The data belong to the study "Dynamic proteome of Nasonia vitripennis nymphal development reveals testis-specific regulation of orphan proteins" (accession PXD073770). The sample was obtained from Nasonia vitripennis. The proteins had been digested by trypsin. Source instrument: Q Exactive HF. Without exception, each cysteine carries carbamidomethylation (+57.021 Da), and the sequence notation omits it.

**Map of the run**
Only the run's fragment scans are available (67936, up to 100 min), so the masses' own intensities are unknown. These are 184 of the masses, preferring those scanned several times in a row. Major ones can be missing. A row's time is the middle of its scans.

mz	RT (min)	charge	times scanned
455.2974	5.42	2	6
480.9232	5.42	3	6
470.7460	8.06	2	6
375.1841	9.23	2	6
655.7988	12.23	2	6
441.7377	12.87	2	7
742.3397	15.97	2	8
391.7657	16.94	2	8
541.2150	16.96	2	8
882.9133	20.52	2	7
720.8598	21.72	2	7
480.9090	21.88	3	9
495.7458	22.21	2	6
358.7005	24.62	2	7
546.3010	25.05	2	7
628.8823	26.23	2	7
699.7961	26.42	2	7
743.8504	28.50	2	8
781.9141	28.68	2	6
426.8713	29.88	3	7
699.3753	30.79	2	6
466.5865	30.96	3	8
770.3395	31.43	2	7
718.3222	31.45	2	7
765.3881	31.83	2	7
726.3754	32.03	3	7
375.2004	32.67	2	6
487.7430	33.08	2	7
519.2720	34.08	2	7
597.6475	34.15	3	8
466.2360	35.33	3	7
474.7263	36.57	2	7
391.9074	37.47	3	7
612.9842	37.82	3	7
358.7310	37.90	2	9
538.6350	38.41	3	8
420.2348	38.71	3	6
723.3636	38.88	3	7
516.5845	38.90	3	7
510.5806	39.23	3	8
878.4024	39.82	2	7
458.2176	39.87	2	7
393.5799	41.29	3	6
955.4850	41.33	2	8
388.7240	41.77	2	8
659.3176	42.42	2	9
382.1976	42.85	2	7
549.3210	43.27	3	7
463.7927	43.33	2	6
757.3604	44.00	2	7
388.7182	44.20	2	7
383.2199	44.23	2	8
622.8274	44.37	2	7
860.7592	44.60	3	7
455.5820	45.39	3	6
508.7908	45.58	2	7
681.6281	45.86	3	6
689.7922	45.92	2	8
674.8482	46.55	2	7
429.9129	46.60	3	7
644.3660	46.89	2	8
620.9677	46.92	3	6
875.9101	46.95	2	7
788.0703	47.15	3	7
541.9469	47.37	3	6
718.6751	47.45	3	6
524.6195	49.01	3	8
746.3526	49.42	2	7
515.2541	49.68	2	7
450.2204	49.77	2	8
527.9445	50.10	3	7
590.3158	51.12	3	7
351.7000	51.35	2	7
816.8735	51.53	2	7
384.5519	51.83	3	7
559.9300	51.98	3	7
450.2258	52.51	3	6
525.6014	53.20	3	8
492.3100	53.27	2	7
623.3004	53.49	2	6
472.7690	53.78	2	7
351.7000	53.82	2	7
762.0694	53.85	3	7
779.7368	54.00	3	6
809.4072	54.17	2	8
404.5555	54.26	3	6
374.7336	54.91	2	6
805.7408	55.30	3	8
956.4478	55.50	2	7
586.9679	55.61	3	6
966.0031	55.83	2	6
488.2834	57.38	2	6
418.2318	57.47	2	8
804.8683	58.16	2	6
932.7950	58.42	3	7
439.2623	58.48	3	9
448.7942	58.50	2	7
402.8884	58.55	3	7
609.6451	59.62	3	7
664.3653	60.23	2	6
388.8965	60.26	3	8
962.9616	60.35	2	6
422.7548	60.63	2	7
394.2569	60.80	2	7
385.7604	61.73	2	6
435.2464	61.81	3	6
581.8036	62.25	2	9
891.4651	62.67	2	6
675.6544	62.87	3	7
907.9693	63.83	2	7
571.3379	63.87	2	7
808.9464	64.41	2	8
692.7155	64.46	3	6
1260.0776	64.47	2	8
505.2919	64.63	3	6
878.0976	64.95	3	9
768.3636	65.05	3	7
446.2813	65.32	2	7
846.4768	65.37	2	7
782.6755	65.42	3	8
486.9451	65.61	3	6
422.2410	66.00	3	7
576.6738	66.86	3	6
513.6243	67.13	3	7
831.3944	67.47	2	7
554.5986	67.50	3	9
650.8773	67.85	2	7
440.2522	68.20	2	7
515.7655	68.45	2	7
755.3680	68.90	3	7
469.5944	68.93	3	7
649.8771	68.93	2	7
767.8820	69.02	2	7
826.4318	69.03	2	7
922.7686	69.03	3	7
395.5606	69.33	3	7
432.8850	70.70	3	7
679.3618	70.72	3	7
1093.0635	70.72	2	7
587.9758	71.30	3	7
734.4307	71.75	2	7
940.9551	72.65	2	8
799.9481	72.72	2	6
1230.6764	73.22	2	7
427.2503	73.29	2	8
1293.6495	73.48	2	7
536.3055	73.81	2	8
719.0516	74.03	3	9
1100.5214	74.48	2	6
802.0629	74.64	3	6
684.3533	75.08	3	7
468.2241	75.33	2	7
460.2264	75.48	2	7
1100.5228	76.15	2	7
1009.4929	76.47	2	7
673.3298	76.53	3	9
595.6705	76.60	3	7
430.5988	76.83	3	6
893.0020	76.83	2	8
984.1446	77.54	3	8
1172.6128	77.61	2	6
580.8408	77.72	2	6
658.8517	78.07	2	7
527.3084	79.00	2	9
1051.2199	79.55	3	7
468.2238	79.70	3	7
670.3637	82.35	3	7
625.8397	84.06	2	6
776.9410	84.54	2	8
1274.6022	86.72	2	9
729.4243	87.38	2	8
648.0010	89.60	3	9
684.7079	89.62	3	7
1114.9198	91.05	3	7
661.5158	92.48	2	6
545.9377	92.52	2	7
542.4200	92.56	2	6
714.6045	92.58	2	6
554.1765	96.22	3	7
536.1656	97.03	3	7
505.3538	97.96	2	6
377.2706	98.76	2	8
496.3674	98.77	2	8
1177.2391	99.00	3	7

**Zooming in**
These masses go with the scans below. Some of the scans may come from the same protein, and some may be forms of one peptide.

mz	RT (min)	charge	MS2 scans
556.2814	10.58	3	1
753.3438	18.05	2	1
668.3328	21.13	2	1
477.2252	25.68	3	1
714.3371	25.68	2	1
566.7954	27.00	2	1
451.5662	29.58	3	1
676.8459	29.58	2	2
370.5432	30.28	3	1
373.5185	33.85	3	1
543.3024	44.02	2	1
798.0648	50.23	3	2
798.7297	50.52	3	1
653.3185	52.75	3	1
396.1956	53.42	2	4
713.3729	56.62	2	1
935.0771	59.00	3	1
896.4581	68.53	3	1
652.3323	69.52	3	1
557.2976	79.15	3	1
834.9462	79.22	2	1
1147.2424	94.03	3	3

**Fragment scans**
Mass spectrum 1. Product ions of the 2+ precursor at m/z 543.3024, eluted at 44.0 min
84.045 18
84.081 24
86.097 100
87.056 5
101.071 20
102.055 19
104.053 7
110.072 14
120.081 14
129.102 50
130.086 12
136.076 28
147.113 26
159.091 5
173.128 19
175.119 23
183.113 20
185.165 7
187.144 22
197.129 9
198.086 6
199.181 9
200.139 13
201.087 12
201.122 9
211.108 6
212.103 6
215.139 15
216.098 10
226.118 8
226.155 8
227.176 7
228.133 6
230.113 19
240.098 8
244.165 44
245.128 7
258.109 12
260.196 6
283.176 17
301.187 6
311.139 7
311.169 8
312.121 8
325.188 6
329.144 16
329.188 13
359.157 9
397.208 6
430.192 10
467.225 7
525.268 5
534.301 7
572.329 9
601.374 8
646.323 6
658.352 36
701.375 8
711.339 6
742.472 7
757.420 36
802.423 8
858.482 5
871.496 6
ID: GGTIVSIEGPR
Assignment confidence: very high
Runners-up: none close
Peak labels: immonium E-H2O at 84.045 | immonium L/I at 86.097 | a2 at 87.056 | immonium E at 102.055 | y1 at 175.119 | b3-H2O at 198.086 | b3 at 216.098 | b4-H2O at 311.169 | int IEGP at 397.208 | precursor-H2O^2+ at 534.301 | y6 at 658.352

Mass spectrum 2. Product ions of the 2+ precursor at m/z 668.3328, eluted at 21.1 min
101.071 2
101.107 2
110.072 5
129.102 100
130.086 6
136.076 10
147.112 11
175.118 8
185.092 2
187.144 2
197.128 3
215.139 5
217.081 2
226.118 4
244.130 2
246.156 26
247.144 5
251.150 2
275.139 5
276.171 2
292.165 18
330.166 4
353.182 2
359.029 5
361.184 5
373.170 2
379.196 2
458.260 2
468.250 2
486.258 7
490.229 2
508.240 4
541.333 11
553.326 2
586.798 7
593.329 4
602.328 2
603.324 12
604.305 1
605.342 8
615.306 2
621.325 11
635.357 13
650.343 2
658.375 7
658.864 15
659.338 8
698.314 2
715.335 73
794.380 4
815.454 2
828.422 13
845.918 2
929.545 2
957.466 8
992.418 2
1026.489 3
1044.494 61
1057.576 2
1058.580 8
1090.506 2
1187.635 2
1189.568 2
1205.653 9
ID: YKSEIPQEDAR
Assignment confidence: very high
Runners-up: none close
Peak labels: immonium Q at 101.071 | immonium K at 101.107 | immonium Y at 136.076 | y1 at 175.118 | int SE at 217.081 | int PQ at 226.118 | y2 at 246.156 | b2-NH3 at 275.139 | b2 at 292.165 | int SEI at 330.166 | y3 at 361.184 | b3 at 379.196 | int KSEI at 458.260 | y4 at 490.229 | b4 at 508.240 | y10^2+ at 586.798 | a5 at 593.329 | b5-NH3 at 604.305 | b5 at 621.325 | y6-NH3 at 698.314 | y6 at 715.335 | y7 at 828.422 | y8 at 957.466 | y9-H2O at 1026.489 | y9 at 1044.494 | b9 at 1090.506

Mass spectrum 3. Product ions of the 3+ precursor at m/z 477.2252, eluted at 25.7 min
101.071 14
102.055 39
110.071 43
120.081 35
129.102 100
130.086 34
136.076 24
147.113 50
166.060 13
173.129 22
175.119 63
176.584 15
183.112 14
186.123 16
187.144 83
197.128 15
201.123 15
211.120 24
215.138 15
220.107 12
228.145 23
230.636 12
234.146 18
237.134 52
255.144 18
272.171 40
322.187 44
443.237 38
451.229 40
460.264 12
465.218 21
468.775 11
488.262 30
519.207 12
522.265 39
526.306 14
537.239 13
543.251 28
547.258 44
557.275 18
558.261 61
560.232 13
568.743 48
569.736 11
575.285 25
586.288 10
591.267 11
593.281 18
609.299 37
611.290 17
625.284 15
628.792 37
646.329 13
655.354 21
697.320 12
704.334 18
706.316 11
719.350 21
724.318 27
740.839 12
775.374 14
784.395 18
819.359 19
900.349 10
ID: ARPYSEDSAEFR with an M+2 precursor
Assignment confidence: very high
Runners-up: none close
Peak labels: immonium E at 102.055 | immonium F at 120.081 | immonium Y at 136.076 | y1 at 175.119 | b2-NH3 at 211.120 | b2 at 228.145 | y2 at 322.187 | y3 at 451.229 | a4 at 460.264 | b4 at 488.262 | y4 at 522.265 | b5-NH3 at 558.261 | y5 at 609.299 | b6 at 704.334 | y6-H2O at 706.316 | y6 at 724.318 | b7 at 819.359

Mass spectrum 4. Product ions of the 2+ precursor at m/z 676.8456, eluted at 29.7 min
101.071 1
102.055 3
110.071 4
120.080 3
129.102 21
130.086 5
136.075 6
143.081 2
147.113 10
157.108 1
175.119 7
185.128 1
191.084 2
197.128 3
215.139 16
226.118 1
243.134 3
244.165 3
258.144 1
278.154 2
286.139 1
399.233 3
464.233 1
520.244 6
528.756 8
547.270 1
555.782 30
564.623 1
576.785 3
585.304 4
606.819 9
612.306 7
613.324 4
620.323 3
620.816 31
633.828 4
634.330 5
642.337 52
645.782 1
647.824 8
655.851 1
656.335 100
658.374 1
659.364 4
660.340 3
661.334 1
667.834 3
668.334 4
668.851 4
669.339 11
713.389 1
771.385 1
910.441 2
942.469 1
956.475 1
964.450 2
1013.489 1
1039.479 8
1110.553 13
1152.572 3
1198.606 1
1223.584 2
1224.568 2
ID: EIPAERPYSYK
Assignment confidence: very high
Runners-up: none close
Peak labels: a1 at 102.055 | y1-H2O at 129.102 | y1-NH3 at 130.086 | immonium Y at 136.075 | y1 at 147.113 | a2 at 215.139 | b2 at 243.134 | y9-NH3^2+ at 547.270 | y9^2+ at 555.782 | precursor-H2O^2+ at 667.834 | precursor-NH3^2+ at 668.334 | y7 at 942.469 | b8 at 956.475 | y8 at 1013.489 | y9 at 1110.553

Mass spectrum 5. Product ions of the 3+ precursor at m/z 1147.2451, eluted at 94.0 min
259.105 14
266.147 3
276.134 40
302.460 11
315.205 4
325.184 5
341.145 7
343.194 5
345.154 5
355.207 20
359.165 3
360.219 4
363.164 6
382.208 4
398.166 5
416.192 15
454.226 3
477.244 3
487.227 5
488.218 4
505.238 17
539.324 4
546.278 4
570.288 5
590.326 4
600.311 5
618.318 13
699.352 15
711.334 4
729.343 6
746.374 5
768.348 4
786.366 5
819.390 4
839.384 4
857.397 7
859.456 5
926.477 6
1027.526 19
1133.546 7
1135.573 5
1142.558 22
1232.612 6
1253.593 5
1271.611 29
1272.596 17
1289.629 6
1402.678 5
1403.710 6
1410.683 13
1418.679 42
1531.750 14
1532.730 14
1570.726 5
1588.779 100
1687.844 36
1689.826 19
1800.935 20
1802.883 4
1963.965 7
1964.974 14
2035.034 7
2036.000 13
ID: no reliable match
Some peaks fit a peptide that may have been co-isolated: FQSAAIGALQEASEAYLVGLFEDTNLCAIHAK [z=3] - b2 at 276.134 | y3 at 355.207 | b3 at 363.164 | b5 at 505.238 | y10 at 1142.558 | y11 at 1271.611 | y12 at 1418.679 | y13 at 1531.750 | y14 at 1588.779 | y15 at 1687.844 | y16 at 1800.935 | y18 at 2035.034

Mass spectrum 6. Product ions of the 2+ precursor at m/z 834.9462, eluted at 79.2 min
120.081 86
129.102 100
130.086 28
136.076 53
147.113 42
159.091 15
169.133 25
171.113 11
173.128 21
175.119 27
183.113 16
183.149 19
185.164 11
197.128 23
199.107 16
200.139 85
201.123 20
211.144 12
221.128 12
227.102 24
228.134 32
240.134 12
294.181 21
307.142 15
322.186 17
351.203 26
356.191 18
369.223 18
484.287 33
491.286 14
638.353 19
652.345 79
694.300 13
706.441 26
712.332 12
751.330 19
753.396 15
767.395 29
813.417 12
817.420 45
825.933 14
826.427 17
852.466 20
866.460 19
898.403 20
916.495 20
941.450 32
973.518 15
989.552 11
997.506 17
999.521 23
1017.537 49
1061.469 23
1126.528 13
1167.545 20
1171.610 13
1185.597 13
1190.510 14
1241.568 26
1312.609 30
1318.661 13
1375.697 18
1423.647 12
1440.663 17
ID: LRVDFADVTPGFGFK
Assignment confidence: high
Runners-up: none close
Peak labels: immonium F at 120.081 | y1-H2O at 129.102 | y1-NH3 at 130.086 | y1 at 147.113 | y2 at 294.181 | y3 at 351.203 | b4 at 484.287 | y6 at 652.345 | y7 at 753.396 | b7 at 817.420 | precursor-H2O^2+ at 825.933 | precursor-NH3^2+ at 826.427 | y8 at 852.466 | b8 at 916.495 | b9-H2O at 999.521 | b9 at 1017.537 | b11 at 1171.610 | y11 at 1185.597 | b13 at 1375.697

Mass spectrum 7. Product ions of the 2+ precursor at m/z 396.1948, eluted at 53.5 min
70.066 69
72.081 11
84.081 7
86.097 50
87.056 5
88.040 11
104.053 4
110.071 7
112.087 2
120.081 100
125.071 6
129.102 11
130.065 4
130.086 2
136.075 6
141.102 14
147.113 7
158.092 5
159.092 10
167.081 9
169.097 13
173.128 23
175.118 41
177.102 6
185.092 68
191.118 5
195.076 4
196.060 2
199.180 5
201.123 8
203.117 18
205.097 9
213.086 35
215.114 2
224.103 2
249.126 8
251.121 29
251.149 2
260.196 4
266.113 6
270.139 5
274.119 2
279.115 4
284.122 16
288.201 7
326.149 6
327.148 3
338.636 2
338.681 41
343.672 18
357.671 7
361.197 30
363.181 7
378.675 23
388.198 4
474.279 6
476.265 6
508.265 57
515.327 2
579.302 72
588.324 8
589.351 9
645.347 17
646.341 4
ID: not identified

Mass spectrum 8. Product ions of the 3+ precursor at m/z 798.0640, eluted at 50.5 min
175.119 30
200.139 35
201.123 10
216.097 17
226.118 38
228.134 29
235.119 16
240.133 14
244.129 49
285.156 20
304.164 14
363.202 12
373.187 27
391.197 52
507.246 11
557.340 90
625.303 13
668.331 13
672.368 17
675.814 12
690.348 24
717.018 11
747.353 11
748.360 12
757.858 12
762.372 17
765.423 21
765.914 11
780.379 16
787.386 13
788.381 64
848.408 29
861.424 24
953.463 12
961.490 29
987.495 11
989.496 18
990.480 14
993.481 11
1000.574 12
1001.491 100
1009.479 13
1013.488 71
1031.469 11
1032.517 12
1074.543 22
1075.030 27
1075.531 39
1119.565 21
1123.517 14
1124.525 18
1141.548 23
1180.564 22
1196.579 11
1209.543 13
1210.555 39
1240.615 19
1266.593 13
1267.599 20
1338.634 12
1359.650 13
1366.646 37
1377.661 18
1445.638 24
ID: DKFPNYLHHVQPEDDPLATR
Assignment confidence: very high
Runners-up: none close
Peak labels: y1 at 175.119 | int VQ-CO at 200.139 | b2-H2O at 226.118 | int VQ at 228.134 | b2 at 244.129 | a3 at 363.202 | b3-H2O at 373.187 | b3 at 391.197 | y9^2+ at 507.246 | y5 at 557.340 | y6 at 672.368 | b11^2+ at 690.348 | y18^3+ at 717.018 | int PNYLHH at 762.372 | y7 at 787.386 | y17^2+ at 1001.491 | y9 at 1013.488 | y18^2+ at 1075.030 | y18^2+ isotope at 1075.531 | y10-NH3 at 1124.525 | y10 at 1141.548 | precursor^2+ at 1196.579 | y11 at 1240.615

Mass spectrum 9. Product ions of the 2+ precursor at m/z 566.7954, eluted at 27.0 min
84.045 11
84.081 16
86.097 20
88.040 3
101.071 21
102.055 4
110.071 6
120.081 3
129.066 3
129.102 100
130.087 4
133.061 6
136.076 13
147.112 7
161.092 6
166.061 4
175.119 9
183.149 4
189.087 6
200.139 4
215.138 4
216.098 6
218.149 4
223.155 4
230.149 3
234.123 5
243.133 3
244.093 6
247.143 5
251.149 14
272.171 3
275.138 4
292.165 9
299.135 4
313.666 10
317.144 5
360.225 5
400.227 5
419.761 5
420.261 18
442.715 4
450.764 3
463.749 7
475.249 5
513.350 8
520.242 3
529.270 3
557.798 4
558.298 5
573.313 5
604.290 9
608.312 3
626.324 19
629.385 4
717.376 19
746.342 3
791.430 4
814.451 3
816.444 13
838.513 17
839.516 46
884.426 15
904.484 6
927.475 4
ID: TSQVLEDAAAK
Assignment confidence: very high
Runners-up: none close
Peak labels: immonium E-H2O at 84.045 | immonium K-NH3 at 84.081 | immonium L/I at 86.097 | immonium D at 88.040 | immonium Q at 101.071 | immonium E at 102.055 | y1-H2O at 129.102 | y1-NH3 at 130.087 | y1 at 147.112 | a2 at 161.092 | b2 at 189.087 | y2-H2O at 200.139 | y2 at 218.149 | b3-H2O at 299.135 | b3 at 317.144 | y4 at 360.225 | y9-H2O^2+ at 463.749 | y5 at 475.249 | y6 at 604.290 | y7 at 717.376 | y8 at 816.444 | y9-NH3 at 927.475

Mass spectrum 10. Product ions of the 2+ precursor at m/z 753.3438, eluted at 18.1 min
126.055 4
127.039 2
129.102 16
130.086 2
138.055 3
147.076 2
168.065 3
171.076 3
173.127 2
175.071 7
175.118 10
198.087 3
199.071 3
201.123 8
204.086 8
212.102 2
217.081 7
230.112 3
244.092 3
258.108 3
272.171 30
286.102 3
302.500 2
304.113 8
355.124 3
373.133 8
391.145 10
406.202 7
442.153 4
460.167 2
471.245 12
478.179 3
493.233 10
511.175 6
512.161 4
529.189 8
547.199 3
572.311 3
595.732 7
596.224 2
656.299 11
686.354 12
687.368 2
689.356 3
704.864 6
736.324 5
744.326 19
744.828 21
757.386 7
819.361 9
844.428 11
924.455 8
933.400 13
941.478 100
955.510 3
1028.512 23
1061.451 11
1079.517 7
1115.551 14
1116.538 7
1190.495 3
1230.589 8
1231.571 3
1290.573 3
ID: SSTDSSPSANSNVPR
Assignment confidence: very high
Runners-up: none close
Peak labels: a2 at 147.076 | b2 at 175.071 | y1 at 175.118 | int TD-H2O at 199.071 | int TD at 217.081 | b3-H2O at 258.108 | y2 at 272.171 | int STD-H2O at 286.102 | int STD at 304.113 | b4-H2O at 373.133 | b4 at 391.145 | b5-H2O at 460.167 | y9^2+ at 471.245 | b5 at 478.179 | b6-H2O at 547.199 | y5 at 572.311 | y6 at 686.354 | precursor-H2O^2+ at 744.326 | precursor-NH3^2+ at 744.828 | y7 at 757.386 | y8 at 844.428 | y9-NH3 at 924.455 | y9 at 941.478 | y10 at 1028.512 | y11 at 1115.551 | y12 at 1230.589
Likely co-fragmented peptide: QSTQQNYYSSGSR [z=2] - y4 at 406.202 | y5 at 493.233 | y6 at 656.299 | y7 at 819.361 | y8 at 933.400 | y11 at 1290.573

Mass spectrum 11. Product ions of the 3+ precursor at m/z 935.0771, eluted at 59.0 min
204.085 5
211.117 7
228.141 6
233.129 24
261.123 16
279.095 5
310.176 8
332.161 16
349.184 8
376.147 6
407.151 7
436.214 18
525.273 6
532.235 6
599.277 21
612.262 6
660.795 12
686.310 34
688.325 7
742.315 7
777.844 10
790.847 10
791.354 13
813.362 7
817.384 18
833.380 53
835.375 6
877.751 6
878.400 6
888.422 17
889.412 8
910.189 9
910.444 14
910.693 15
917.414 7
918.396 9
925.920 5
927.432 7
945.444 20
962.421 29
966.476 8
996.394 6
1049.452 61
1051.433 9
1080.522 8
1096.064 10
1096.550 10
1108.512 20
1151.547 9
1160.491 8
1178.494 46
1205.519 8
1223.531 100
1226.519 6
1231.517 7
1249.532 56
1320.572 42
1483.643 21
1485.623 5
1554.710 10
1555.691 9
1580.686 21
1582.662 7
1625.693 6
ID: ARPAEYEAGYDPYAAESEFSYSSSR
Assignment confidence: very high
Runners-up: none close
Peak labels: b2-NH3 at 211.117 | b2 at 228.141 | int PY-CO at 233.129 | int PY at 261.123 | int YD at 279.095 | y3-NH3 at 332.161 | y3 at 349.184 | int YDP at 376.147 | y4 at 436.214 | b5 at 525.273 | int PYAAE at 532.235 | y5 at 599.277 | b11^2+ at 612.262 | b12^2+ at 660.795 | y6 at 686.310 | b14^2+ at 777.844 | y14^2+ at 790.847 | y14^2+ isotope at 791.354 | b15^2+ at 813.362 | b7 at 817.384 | y7 at 833.380 | b8 at 888.422 | b9-H2O at 927.432 | b9 at 945.444 | y8 at 962.421 | y9 at 1049.452 | b10 at 1108.512 | y10-H2O at 1160.491 | y10 at 1178.494 | b11-H2O at 1205.519 | b11 at 1223.531 | y11-H2O at 1231.517 | y11 at 1249.532 | b12 at 1320.572 | b13 at 1483.643 | y14 at 1580.686

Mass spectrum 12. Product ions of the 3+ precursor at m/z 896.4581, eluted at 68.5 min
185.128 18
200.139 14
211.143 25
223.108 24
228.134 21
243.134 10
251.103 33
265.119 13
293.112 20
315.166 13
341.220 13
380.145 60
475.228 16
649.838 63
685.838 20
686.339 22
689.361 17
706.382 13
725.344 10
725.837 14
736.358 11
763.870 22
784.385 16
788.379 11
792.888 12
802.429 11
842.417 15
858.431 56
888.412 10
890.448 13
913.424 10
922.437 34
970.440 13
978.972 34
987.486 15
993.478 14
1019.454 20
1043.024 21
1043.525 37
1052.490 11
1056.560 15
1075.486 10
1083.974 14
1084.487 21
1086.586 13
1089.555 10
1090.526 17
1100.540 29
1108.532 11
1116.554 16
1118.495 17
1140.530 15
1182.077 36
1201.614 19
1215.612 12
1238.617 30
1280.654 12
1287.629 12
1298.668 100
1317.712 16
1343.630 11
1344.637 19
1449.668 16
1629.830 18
ID: IPIYDKLCVVDSVYERPEAYTR with an M+1 precursor
Assignment confidence: high
Runners-up: none close
Peak labels: b2 at 211.143 | b11-H2O^2+ at 649.838 | y11^2+ at 685.838 | y11^2+ isotope at 686.339 | y6 at 736.358 | y13-NH3^2+ at 784.385 | y19^3+ at 788.379 | y13^2+ at 792.888 | y14^2+ at 842.417 | y21^3+ at 858.431 | precursor-NH3^3+ at 890.448 | y15-H2O^2+ at 913.424 | y15^2+ at 922.437 | y16^2+ at 978.972 | y17^2+ at 1043.024 | y17^2+ isotope at 1043.525 | y18^2+ at 1100.540 | y19^2+ at 1182.077 | y20^2+ at 1238.617 | b11-H2O at 1298.668

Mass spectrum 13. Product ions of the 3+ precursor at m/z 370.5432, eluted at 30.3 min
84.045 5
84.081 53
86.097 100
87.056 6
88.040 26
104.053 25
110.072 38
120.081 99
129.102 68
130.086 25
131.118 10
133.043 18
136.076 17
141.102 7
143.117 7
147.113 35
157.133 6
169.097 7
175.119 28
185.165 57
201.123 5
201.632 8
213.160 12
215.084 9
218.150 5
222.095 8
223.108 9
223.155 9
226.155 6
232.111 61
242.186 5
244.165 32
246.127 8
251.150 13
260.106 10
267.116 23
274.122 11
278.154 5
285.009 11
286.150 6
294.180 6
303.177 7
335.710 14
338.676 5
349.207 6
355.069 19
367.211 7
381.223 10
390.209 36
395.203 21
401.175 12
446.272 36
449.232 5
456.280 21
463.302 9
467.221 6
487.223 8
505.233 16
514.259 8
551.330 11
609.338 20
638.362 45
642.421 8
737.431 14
ID: VLCVSGIHPK
Assignment confidence: very high
Runners-up: none close
Peak labels: immonium K-NH3 at 84.081 | immonium L/I at 86.097 | immonium H at 110.072 | y1-H2O at 129.102 | y1-NH3 at 130.086 | immonium C(cam) at 133.043 | y1 at 147.113 | a2 at 185.165 | b2 at 213.160 | y2-H2O at 226.155 | y2 at 244.165 | y3 at 381.223 | int SGIH at 395.203 | y8^2+ at 449.232 | y5 at 551.330 | y6 at 638.362 | y7 at 737.431

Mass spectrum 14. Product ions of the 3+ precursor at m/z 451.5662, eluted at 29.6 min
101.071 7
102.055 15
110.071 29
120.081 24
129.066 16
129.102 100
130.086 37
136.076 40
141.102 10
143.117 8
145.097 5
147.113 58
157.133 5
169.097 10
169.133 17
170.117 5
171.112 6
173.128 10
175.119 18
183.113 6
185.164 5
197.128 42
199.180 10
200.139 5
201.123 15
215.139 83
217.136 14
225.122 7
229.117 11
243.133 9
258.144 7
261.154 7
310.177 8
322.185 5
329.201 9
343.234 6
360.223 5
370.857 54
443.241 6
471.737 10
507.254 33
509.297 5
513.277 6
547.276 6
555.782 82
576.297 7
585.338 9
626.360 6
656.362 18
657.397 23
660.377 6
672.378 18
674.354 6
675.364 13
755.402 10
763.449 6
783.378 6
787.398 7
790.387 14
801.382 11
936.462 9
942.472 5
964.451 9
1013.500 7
The same neutral mass as scan 4, at another charge and at about the same time. Recurring here: that scan's b2, y1, y7, y8 and y9^2+.
ID: EIPAERPYSYK
Assignment confidence: very high
Runners-up: none close
Peak labels: a1 at 102.055 | y1-H2O at 129.102 | y1-NH3 at 130.086 | immonium Y at 136.076 | y1 at 147.113 | a2 at 215.139 | b2-H2O at 225.122 | b2 at 243.133 | y2 at 310.177 | y9^3+ at 370.857 | y7^2+ at 471.737 | y8^2+ at 507.254 | y9-NH3^2+ at 547.276 | y9^2+ at 555.782 | y7 at 942.472 | y8 at 1013.500

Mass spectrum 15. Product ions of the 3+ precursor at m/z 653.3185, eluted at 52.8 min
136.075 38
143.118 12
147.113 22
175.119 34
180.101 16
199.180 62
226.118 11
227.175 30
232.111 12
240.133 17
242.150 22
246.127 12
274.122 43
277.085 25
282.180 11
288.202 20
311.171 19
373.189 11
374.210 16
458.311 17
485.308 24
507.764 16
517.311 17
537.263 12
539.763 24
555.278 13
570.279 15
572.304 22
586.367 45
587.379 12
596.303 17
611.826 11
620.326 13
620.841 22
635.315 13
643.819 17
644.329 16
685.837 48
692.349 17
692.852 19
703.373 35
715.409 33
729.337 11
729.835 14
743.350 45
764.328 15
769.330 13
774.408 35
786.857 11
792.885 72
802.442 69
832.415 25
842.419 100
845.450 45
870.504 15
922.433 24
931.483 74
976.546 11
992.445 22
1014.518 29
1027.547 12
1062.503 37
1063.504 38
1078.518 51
ID: LCVVDSVYERPEAYTR with an M+1 precursor
Assignment confidence: high
Runners-up: none close
Peak labels: immonium Y at 136.075 | y1 at 175.119 | a2 at 246.127 | b2 at 274.122 | b3 at 373.189 | y11^2+ at 685.837 | y12^2+ at 743.350 | y13^2+ at 792.885 | y14^2+ at 842.419 | y15^2+ at 922.433

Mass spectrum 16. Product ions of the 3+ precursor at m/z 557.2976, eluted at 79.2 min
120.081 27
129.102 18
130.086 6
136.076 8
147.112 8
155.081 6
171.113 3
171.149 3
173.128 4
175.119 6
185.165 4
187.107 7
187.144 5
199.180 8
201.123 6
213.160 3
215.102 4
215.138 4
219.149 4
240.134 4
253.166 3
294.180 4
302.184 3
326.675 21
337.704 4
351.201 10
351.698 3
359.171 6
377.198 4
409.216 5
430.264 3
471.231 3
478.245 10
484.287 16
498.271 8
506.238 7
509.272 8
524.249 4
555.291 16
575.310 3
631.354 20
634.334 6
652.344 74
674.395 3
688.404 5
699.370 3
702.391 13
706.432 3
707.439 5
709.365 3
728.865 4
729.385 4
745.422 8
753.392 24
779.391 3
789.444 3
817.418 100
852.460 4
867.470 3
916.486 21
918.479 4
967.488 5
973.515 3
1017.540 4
ID: LRVDFADVTPGFGFK with an M+1 precursor
Assignment confidence: very high
Runners-up: none close
Peak labels: immonium F at 120.081 | y1-H2O at 129.102 | y1-NH3 at 130.086 | y1 at 147.112 | int PG at 155.081 | int VT-CO at 173.128 | int VD-CO at 187.107 | int VT at 201.123 | int VD at 215.102 | b2-NH3 at 253.166 | y2 at 294.180 | y6^2+ at 326.675 | y3 at 351.201 | b6^2+ at 351.698 | int PGFG at 359.171 | y7^2+ at 377.198 | b7^2+ at 409.216 | b4 at 484.287 | y4 at 498.271 | int PGFGF at 506.238 | b9^2+ at 509.272 | y5 at 555.291 | b5 at 631.354 | y6 at 652.344 | a6 at 674.395 | b6 at 702.391 | y7 at 753.392 | b7 at 817.418 | y8 at 852.460 | b8 at 916.486 | y9 at 967.488 | b9 at 1017.540

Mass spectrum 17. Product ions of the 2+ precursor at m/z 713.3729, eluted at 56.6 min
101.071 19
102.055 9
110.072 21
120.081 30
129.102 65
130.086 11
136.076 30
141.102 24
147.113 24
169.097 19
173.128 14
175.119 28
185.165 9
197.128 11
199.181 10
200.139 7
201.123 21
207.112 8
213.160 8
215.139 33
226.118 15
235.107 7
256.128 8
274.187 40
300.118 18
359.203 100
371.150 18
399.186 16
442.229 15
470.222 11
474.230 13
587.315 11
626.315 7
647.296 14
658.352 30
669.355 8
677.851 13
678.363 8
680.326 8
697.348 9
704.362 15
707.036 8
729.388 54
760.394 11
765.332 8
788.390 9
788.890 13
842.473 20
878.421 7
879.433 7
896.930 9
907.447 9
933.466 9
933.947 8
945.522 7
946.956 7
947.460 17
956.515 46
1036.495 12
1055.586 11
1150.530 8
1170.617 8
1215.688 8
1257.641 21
ID: APSDVNLAAIDPSR
Assignment confidence: very high
Runners-up: none close
Peak labels: a2 at 141.102 | b2 at 169.097 | y1 at 175.119 | b3 at 256.128 | int PSD at 300.118 | y3 at 359.203 | int PSDV at 399.186 | a5 at 442.229 | b5 at 470.222 | y4 at 474.230 | y5 at 587.315 | int PSDVNL at 626.315 | y6 at 658.352 | a7 at 669.355 | y13^2+ at 677.851 | b7-NH3 at 680.326 | b7 at 697.348 | precursor-H2O^2+ at 704.362 | y7 at 729.388 | y8 at 842.473 | y9 at 956.515 | y10 at 1055.586 | y11 at 1170.617 | y12 at 1257.641

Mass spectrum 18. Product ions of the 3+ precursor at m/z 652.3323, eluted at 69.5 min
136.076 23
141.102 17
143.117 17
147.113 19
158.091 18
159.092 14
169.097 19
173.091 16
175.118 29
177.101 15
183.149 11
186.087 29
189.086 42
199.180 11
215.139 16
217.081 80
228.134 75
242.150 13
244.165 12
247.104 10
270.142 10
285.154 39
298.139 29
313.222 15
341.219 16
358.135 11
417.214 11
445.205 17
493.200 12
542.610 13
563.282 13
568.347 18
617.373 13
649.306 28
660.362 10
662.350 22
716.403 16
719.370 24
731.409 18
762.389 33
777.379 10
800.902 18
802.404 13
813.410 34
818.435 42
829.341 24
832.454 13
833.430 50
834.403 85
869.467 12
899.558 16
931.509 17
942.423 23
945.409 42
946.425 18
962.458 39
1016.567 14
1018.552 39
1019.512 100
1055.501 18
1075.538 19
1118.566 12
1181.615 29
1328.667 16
ID: SELPAEFYSLSAEDIKR
Assignment confidence: very high
Runners-up: none close
Peak labels: immonium Y at 136.076 | y1-NH3 at 158.091 | y1 at 175.118 | a2 at 189.086 | b2 at 217.081 | int PAE at 298.139 | int PAEF at 445.205 | y14^3+ at 542.610 | y5 at 660.362 | y6 at 731.409 | y14^2+ at 813.410 | y7 at 818.435 | y8 at 931.509 | y9 at 1018.552 | y10 at 1181.615 | y11 at 1328.667

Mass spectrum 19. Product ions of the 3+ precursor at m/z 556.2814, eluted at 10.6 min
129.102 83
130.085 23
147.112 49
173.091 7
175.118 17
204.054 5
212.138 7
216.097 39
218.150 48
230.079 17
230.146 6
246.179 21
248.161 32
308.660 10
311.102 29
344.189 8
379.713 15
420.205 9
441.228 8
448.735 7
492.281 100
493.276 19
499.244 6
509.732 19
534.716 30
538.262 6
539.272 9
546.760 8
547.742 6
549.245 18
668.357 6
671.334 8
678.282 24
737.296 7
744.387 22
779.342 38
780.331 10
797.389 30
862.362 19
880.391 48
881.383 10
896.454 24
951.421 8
ID: unknown

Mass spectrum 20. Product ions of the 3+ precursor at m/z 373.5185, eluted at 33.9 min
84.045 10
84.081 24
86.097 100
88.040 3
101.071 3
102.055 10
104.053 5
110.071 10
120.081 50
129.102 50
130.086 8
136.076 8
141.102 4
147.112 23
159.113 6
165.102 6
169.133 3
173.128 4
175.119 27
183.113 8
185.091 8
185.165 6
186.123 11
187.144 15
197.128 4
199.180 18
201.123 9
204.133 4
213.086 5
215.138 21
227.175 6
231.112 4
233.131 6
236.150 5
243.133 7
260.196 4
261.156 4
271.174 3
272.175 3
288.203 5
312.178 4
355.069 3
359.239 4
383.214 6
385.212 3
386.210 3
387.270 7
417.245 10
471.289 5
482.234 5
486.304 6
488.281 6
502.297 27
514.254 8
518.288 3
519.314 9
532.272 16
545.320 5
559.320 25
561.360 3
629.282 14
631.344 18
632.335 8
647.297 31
ID: FQTLDMAHR
Assignment confidence: very high
Runners-up: none close
Peak labels: immonium Q-NH3 at 84.045 | immonium L/I at 86.097 | immonium D at 88.040 | immonium Q at 101.071 | immonium M at 104.053 | immonium H at 110.071 | immonium F at 120.081 | y1 at 175.119 | y2 at 312.178 | y3 at 383.214 | y4 at 514.254 | y5 at 629.282

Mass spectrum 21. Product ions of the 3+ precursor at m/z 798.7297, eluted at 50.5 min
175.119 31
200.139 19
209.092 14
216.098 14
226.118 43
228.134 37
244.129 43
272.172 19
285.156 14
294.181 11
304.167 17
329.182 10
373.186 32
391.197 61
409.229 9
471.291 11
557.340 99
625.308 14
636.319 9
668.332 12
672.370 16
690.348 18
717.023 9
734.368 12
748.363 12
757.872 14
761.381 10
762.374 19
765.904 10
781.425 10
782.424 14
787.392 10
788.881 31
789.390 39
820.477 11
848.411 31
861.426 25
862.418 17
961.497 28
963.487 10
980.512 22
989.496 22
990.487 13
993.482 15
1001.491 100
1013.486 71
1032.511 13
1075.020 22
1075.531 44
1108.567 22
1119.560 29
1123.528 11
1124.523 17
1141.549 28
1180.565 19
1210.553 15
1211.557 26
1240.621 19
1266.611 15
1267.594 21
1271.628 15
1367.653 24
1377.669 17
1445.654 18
ID: DKFPNYLHHVQPEDDPLATR with an M+2 precursor
Assignment confidence: very high
Runners-up: none close
Peak labels: y1 at 175.119 | int VQ-CO at 200.139 | b2-H2O at 226.118 | int VQ at 228.134 | b2 at 244.129 | b3-H2O at 373.186 | b3 at 391.197 | y5 at 557.340 | int PNYLH at 625.308 | y6 at 672.370 | b11^2+ at 690.348 | y18^3+ at 717.023 | y13^2+ at 757.872 | y7 at 787.392 | y17^2+ at 1001.491 | y9 at 1013.486 | y18^2+ at 1075.020 | y18^2+ isotope at 1075.531 | y10-H2O at 1123.528 | y10-NH3 at 1124.523 | y10 at 1141.549 | y11 at 1240.621 | y12 at 1377.669

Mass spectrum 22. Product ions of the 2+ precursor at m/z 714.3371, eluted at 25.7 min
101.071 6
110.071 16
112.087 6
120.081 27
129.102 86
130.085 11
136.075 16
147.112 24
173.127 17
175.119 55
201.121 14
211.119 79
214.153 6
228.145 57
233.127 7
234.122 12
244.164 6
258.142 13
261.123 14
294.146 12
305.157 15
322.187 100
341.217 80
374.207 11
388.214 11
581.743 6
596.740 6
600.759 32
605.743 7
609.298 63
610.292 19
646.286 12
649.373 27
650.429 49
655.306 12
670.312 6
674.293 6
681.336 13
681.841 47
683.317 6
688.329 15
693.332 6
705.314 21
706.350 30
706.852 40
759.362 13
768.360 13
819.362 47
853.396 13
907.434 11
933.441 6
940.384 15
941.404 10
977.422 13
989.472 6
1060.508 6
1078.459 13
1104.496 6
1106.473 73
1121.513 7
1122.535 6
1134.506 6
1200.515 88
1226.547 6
ID: ARPYSEDSAEFR
Assignment confidence: high
Runners-up: none close
Peak labels: immonium R-NH3 at 112.087 | immonium F at 120.081 | immonium Y at 136.075 | y1 at 175.119 | b2-NH3 at 211.119 | b2 at 228.145 | int PY-CO at 233.127 | int PY at 261.123 | y2-NH3 at 305.157 | y2 at 322.187 | y10^2+ at 600.759 | y5 at 609.298 | b7 at 819.362 | b9 at 977.422 | b10 at 1106.473 | y10 at 1200.515

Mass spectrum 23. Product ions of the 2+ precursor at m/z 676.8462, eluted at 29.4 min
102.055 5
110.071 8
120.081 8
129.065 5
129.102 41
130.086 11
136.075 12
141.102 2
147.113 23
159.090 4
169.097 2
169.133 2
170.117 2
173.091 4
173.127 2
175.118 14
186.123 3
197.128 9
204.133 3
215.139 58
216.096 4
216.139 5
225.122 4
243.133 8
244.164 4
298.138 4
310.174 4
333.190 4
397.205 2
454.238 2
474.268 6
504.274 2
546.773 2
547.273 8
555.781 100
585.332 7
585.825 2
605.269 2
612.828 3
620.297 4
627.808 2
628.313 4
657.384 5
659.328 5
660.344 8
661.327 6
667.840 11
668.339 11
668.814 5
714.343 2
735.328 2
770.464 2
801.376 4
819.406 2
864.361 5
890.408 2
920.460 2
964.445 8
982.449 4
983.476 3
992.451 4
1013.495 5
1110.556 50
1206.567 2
The same neutral mass as scan 14, in a different charge state and at about the same time. The peaks in common include scan 14's b2, y1, y2, y8 and y9^2+.
ID: EIPAERPYSYK
Assignment confidence: very high
Runners-up: none close
Peak labels: a1 at 102.055 | y1-H2O at 129.102 | y1-NH3 at 130.086 | immonium Y at 136.075 | int PA-CO at 141.102 | y1 at 147.113 | int PA at 169.097 | a2 at 215.139 | a2 isotope at 216.139 | b2-H2O at 225.122 | b2 at 243.133 | int PAE at 298.138 | y2 at 310.174 | y3 at 397.205 | int PAER at 454.238 | y9-H2O^2+ at 546.773 | y9-NH3^2+ at 547.273 | y9^2+ at 555.781 | precursor-H2O^2+ at 667.840 | precursor-NH3^2+ at 668.339 | y8 at 1013.495 | y9 at 1110.556 | b10 at 1206.567

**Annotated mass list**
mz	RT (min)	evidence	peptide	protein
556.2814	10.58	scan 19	not assigned	-
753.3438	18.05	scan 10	SSTDSSPSANSNVPR	Microtubule-associated protein Jupiter (A0A7M7J149)
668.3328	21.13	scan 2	YKSEIPQEDAR	S-methyl-5'-thioadenosine phosphorylase (A0A7M7IPE6)
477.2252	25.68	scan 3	ARPYSEDSAEFR with an M+2 precursor	RNA-binding protein spenito (A0A7M7H748)
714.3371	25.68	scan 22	ARPYSEDSAEFR	RNA-binding protein spenito (A0A7M7H748)
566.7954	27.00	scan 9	TSQVLEDAAAK	S-methyl-5'-thioadenosine phosphorylase (A0A7M7IPE6)
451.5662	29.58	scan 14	EIPAERPYSYK	RNA-binding protein spenito (A0A7M7H748)
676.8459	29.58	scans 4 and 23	EIPAERPYSYK	RNA-binding protein spenito (A0A7M7H748)
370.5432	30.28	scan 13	VLCVSGIHPK	RNA-binding protein spenito (A0A7M7H748)
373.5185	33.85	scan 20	FQTLDMAHR	RNA-binding protein spenito (A0A7M7H748)
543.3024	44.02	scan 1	GGTIVSIEGPR	S-methyl-5'-thioadenosine phosphorylase (A0A7M7IPE6)
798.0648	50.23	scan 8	DKFPNYLHHVQPEDDPLATR	RNA-binding protein spenito (A0A7M7H748)
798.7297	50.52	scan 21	DKFPNYLHHVQPEDDPLATR with an M+2 precursor	RNA-binding protein spenito (A0A7M7H748)
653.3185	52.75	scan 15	LCVVDSVYERPEAYTR with an M+1 precursor	RNA-binding protein spenito (A0A7M7H748)
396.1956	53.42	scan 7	not assigned	-
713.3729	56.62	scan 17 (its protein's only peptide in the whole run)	APSDVNLAAIDPSR	ZZ-type domain-containing protein (A0A7M7QE60) (rests on one peptide)
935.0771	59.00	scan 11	ARPAEYEAGYDPYAAESEFSYSSSR	RNA-binding protein spenito (A0A7M7H748)
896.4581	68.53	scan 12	IPIYDKLCVVDSVYERPEAYTR with an M+1 precursor	RNA-binding protein spenito (A0A7M7H748)
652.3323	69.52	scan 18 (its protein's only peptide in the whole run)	SELPAEFYSLSAEDIKR	UBX domain-containing protein (A0A7M7GBS0) (rests on one peptide)
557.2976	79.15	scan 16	LRVDFADVTPGFGFK with an M+1 precursor	RNA-binding protein spenito (A0A7M7H748)
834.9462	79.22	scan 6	LRVDFADVTPGFGFK	RNA-binding protein spenito (A0A7M7H748)
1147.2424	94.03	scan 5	not assigned	-

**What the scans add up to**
- Scans 1, 2 and 9: 3 peptides of S-methyl-5'-thioadenosine phosphorylase (100114672, A0A7M7IPE6). These scans cover residues 26-36, 149-159 and 167-177 of its 283 residues.
- Scans 3, 4, 6, 8, 11, 12, 13, 14, 15, 16, 20, 21, 22 and 23: 9 peptides of RNA-binding protein spenito (A0A7M7H748). These scans cover residues 90-110, 163-184, 284-303, 350-358 and 451-502 of its 770 residues.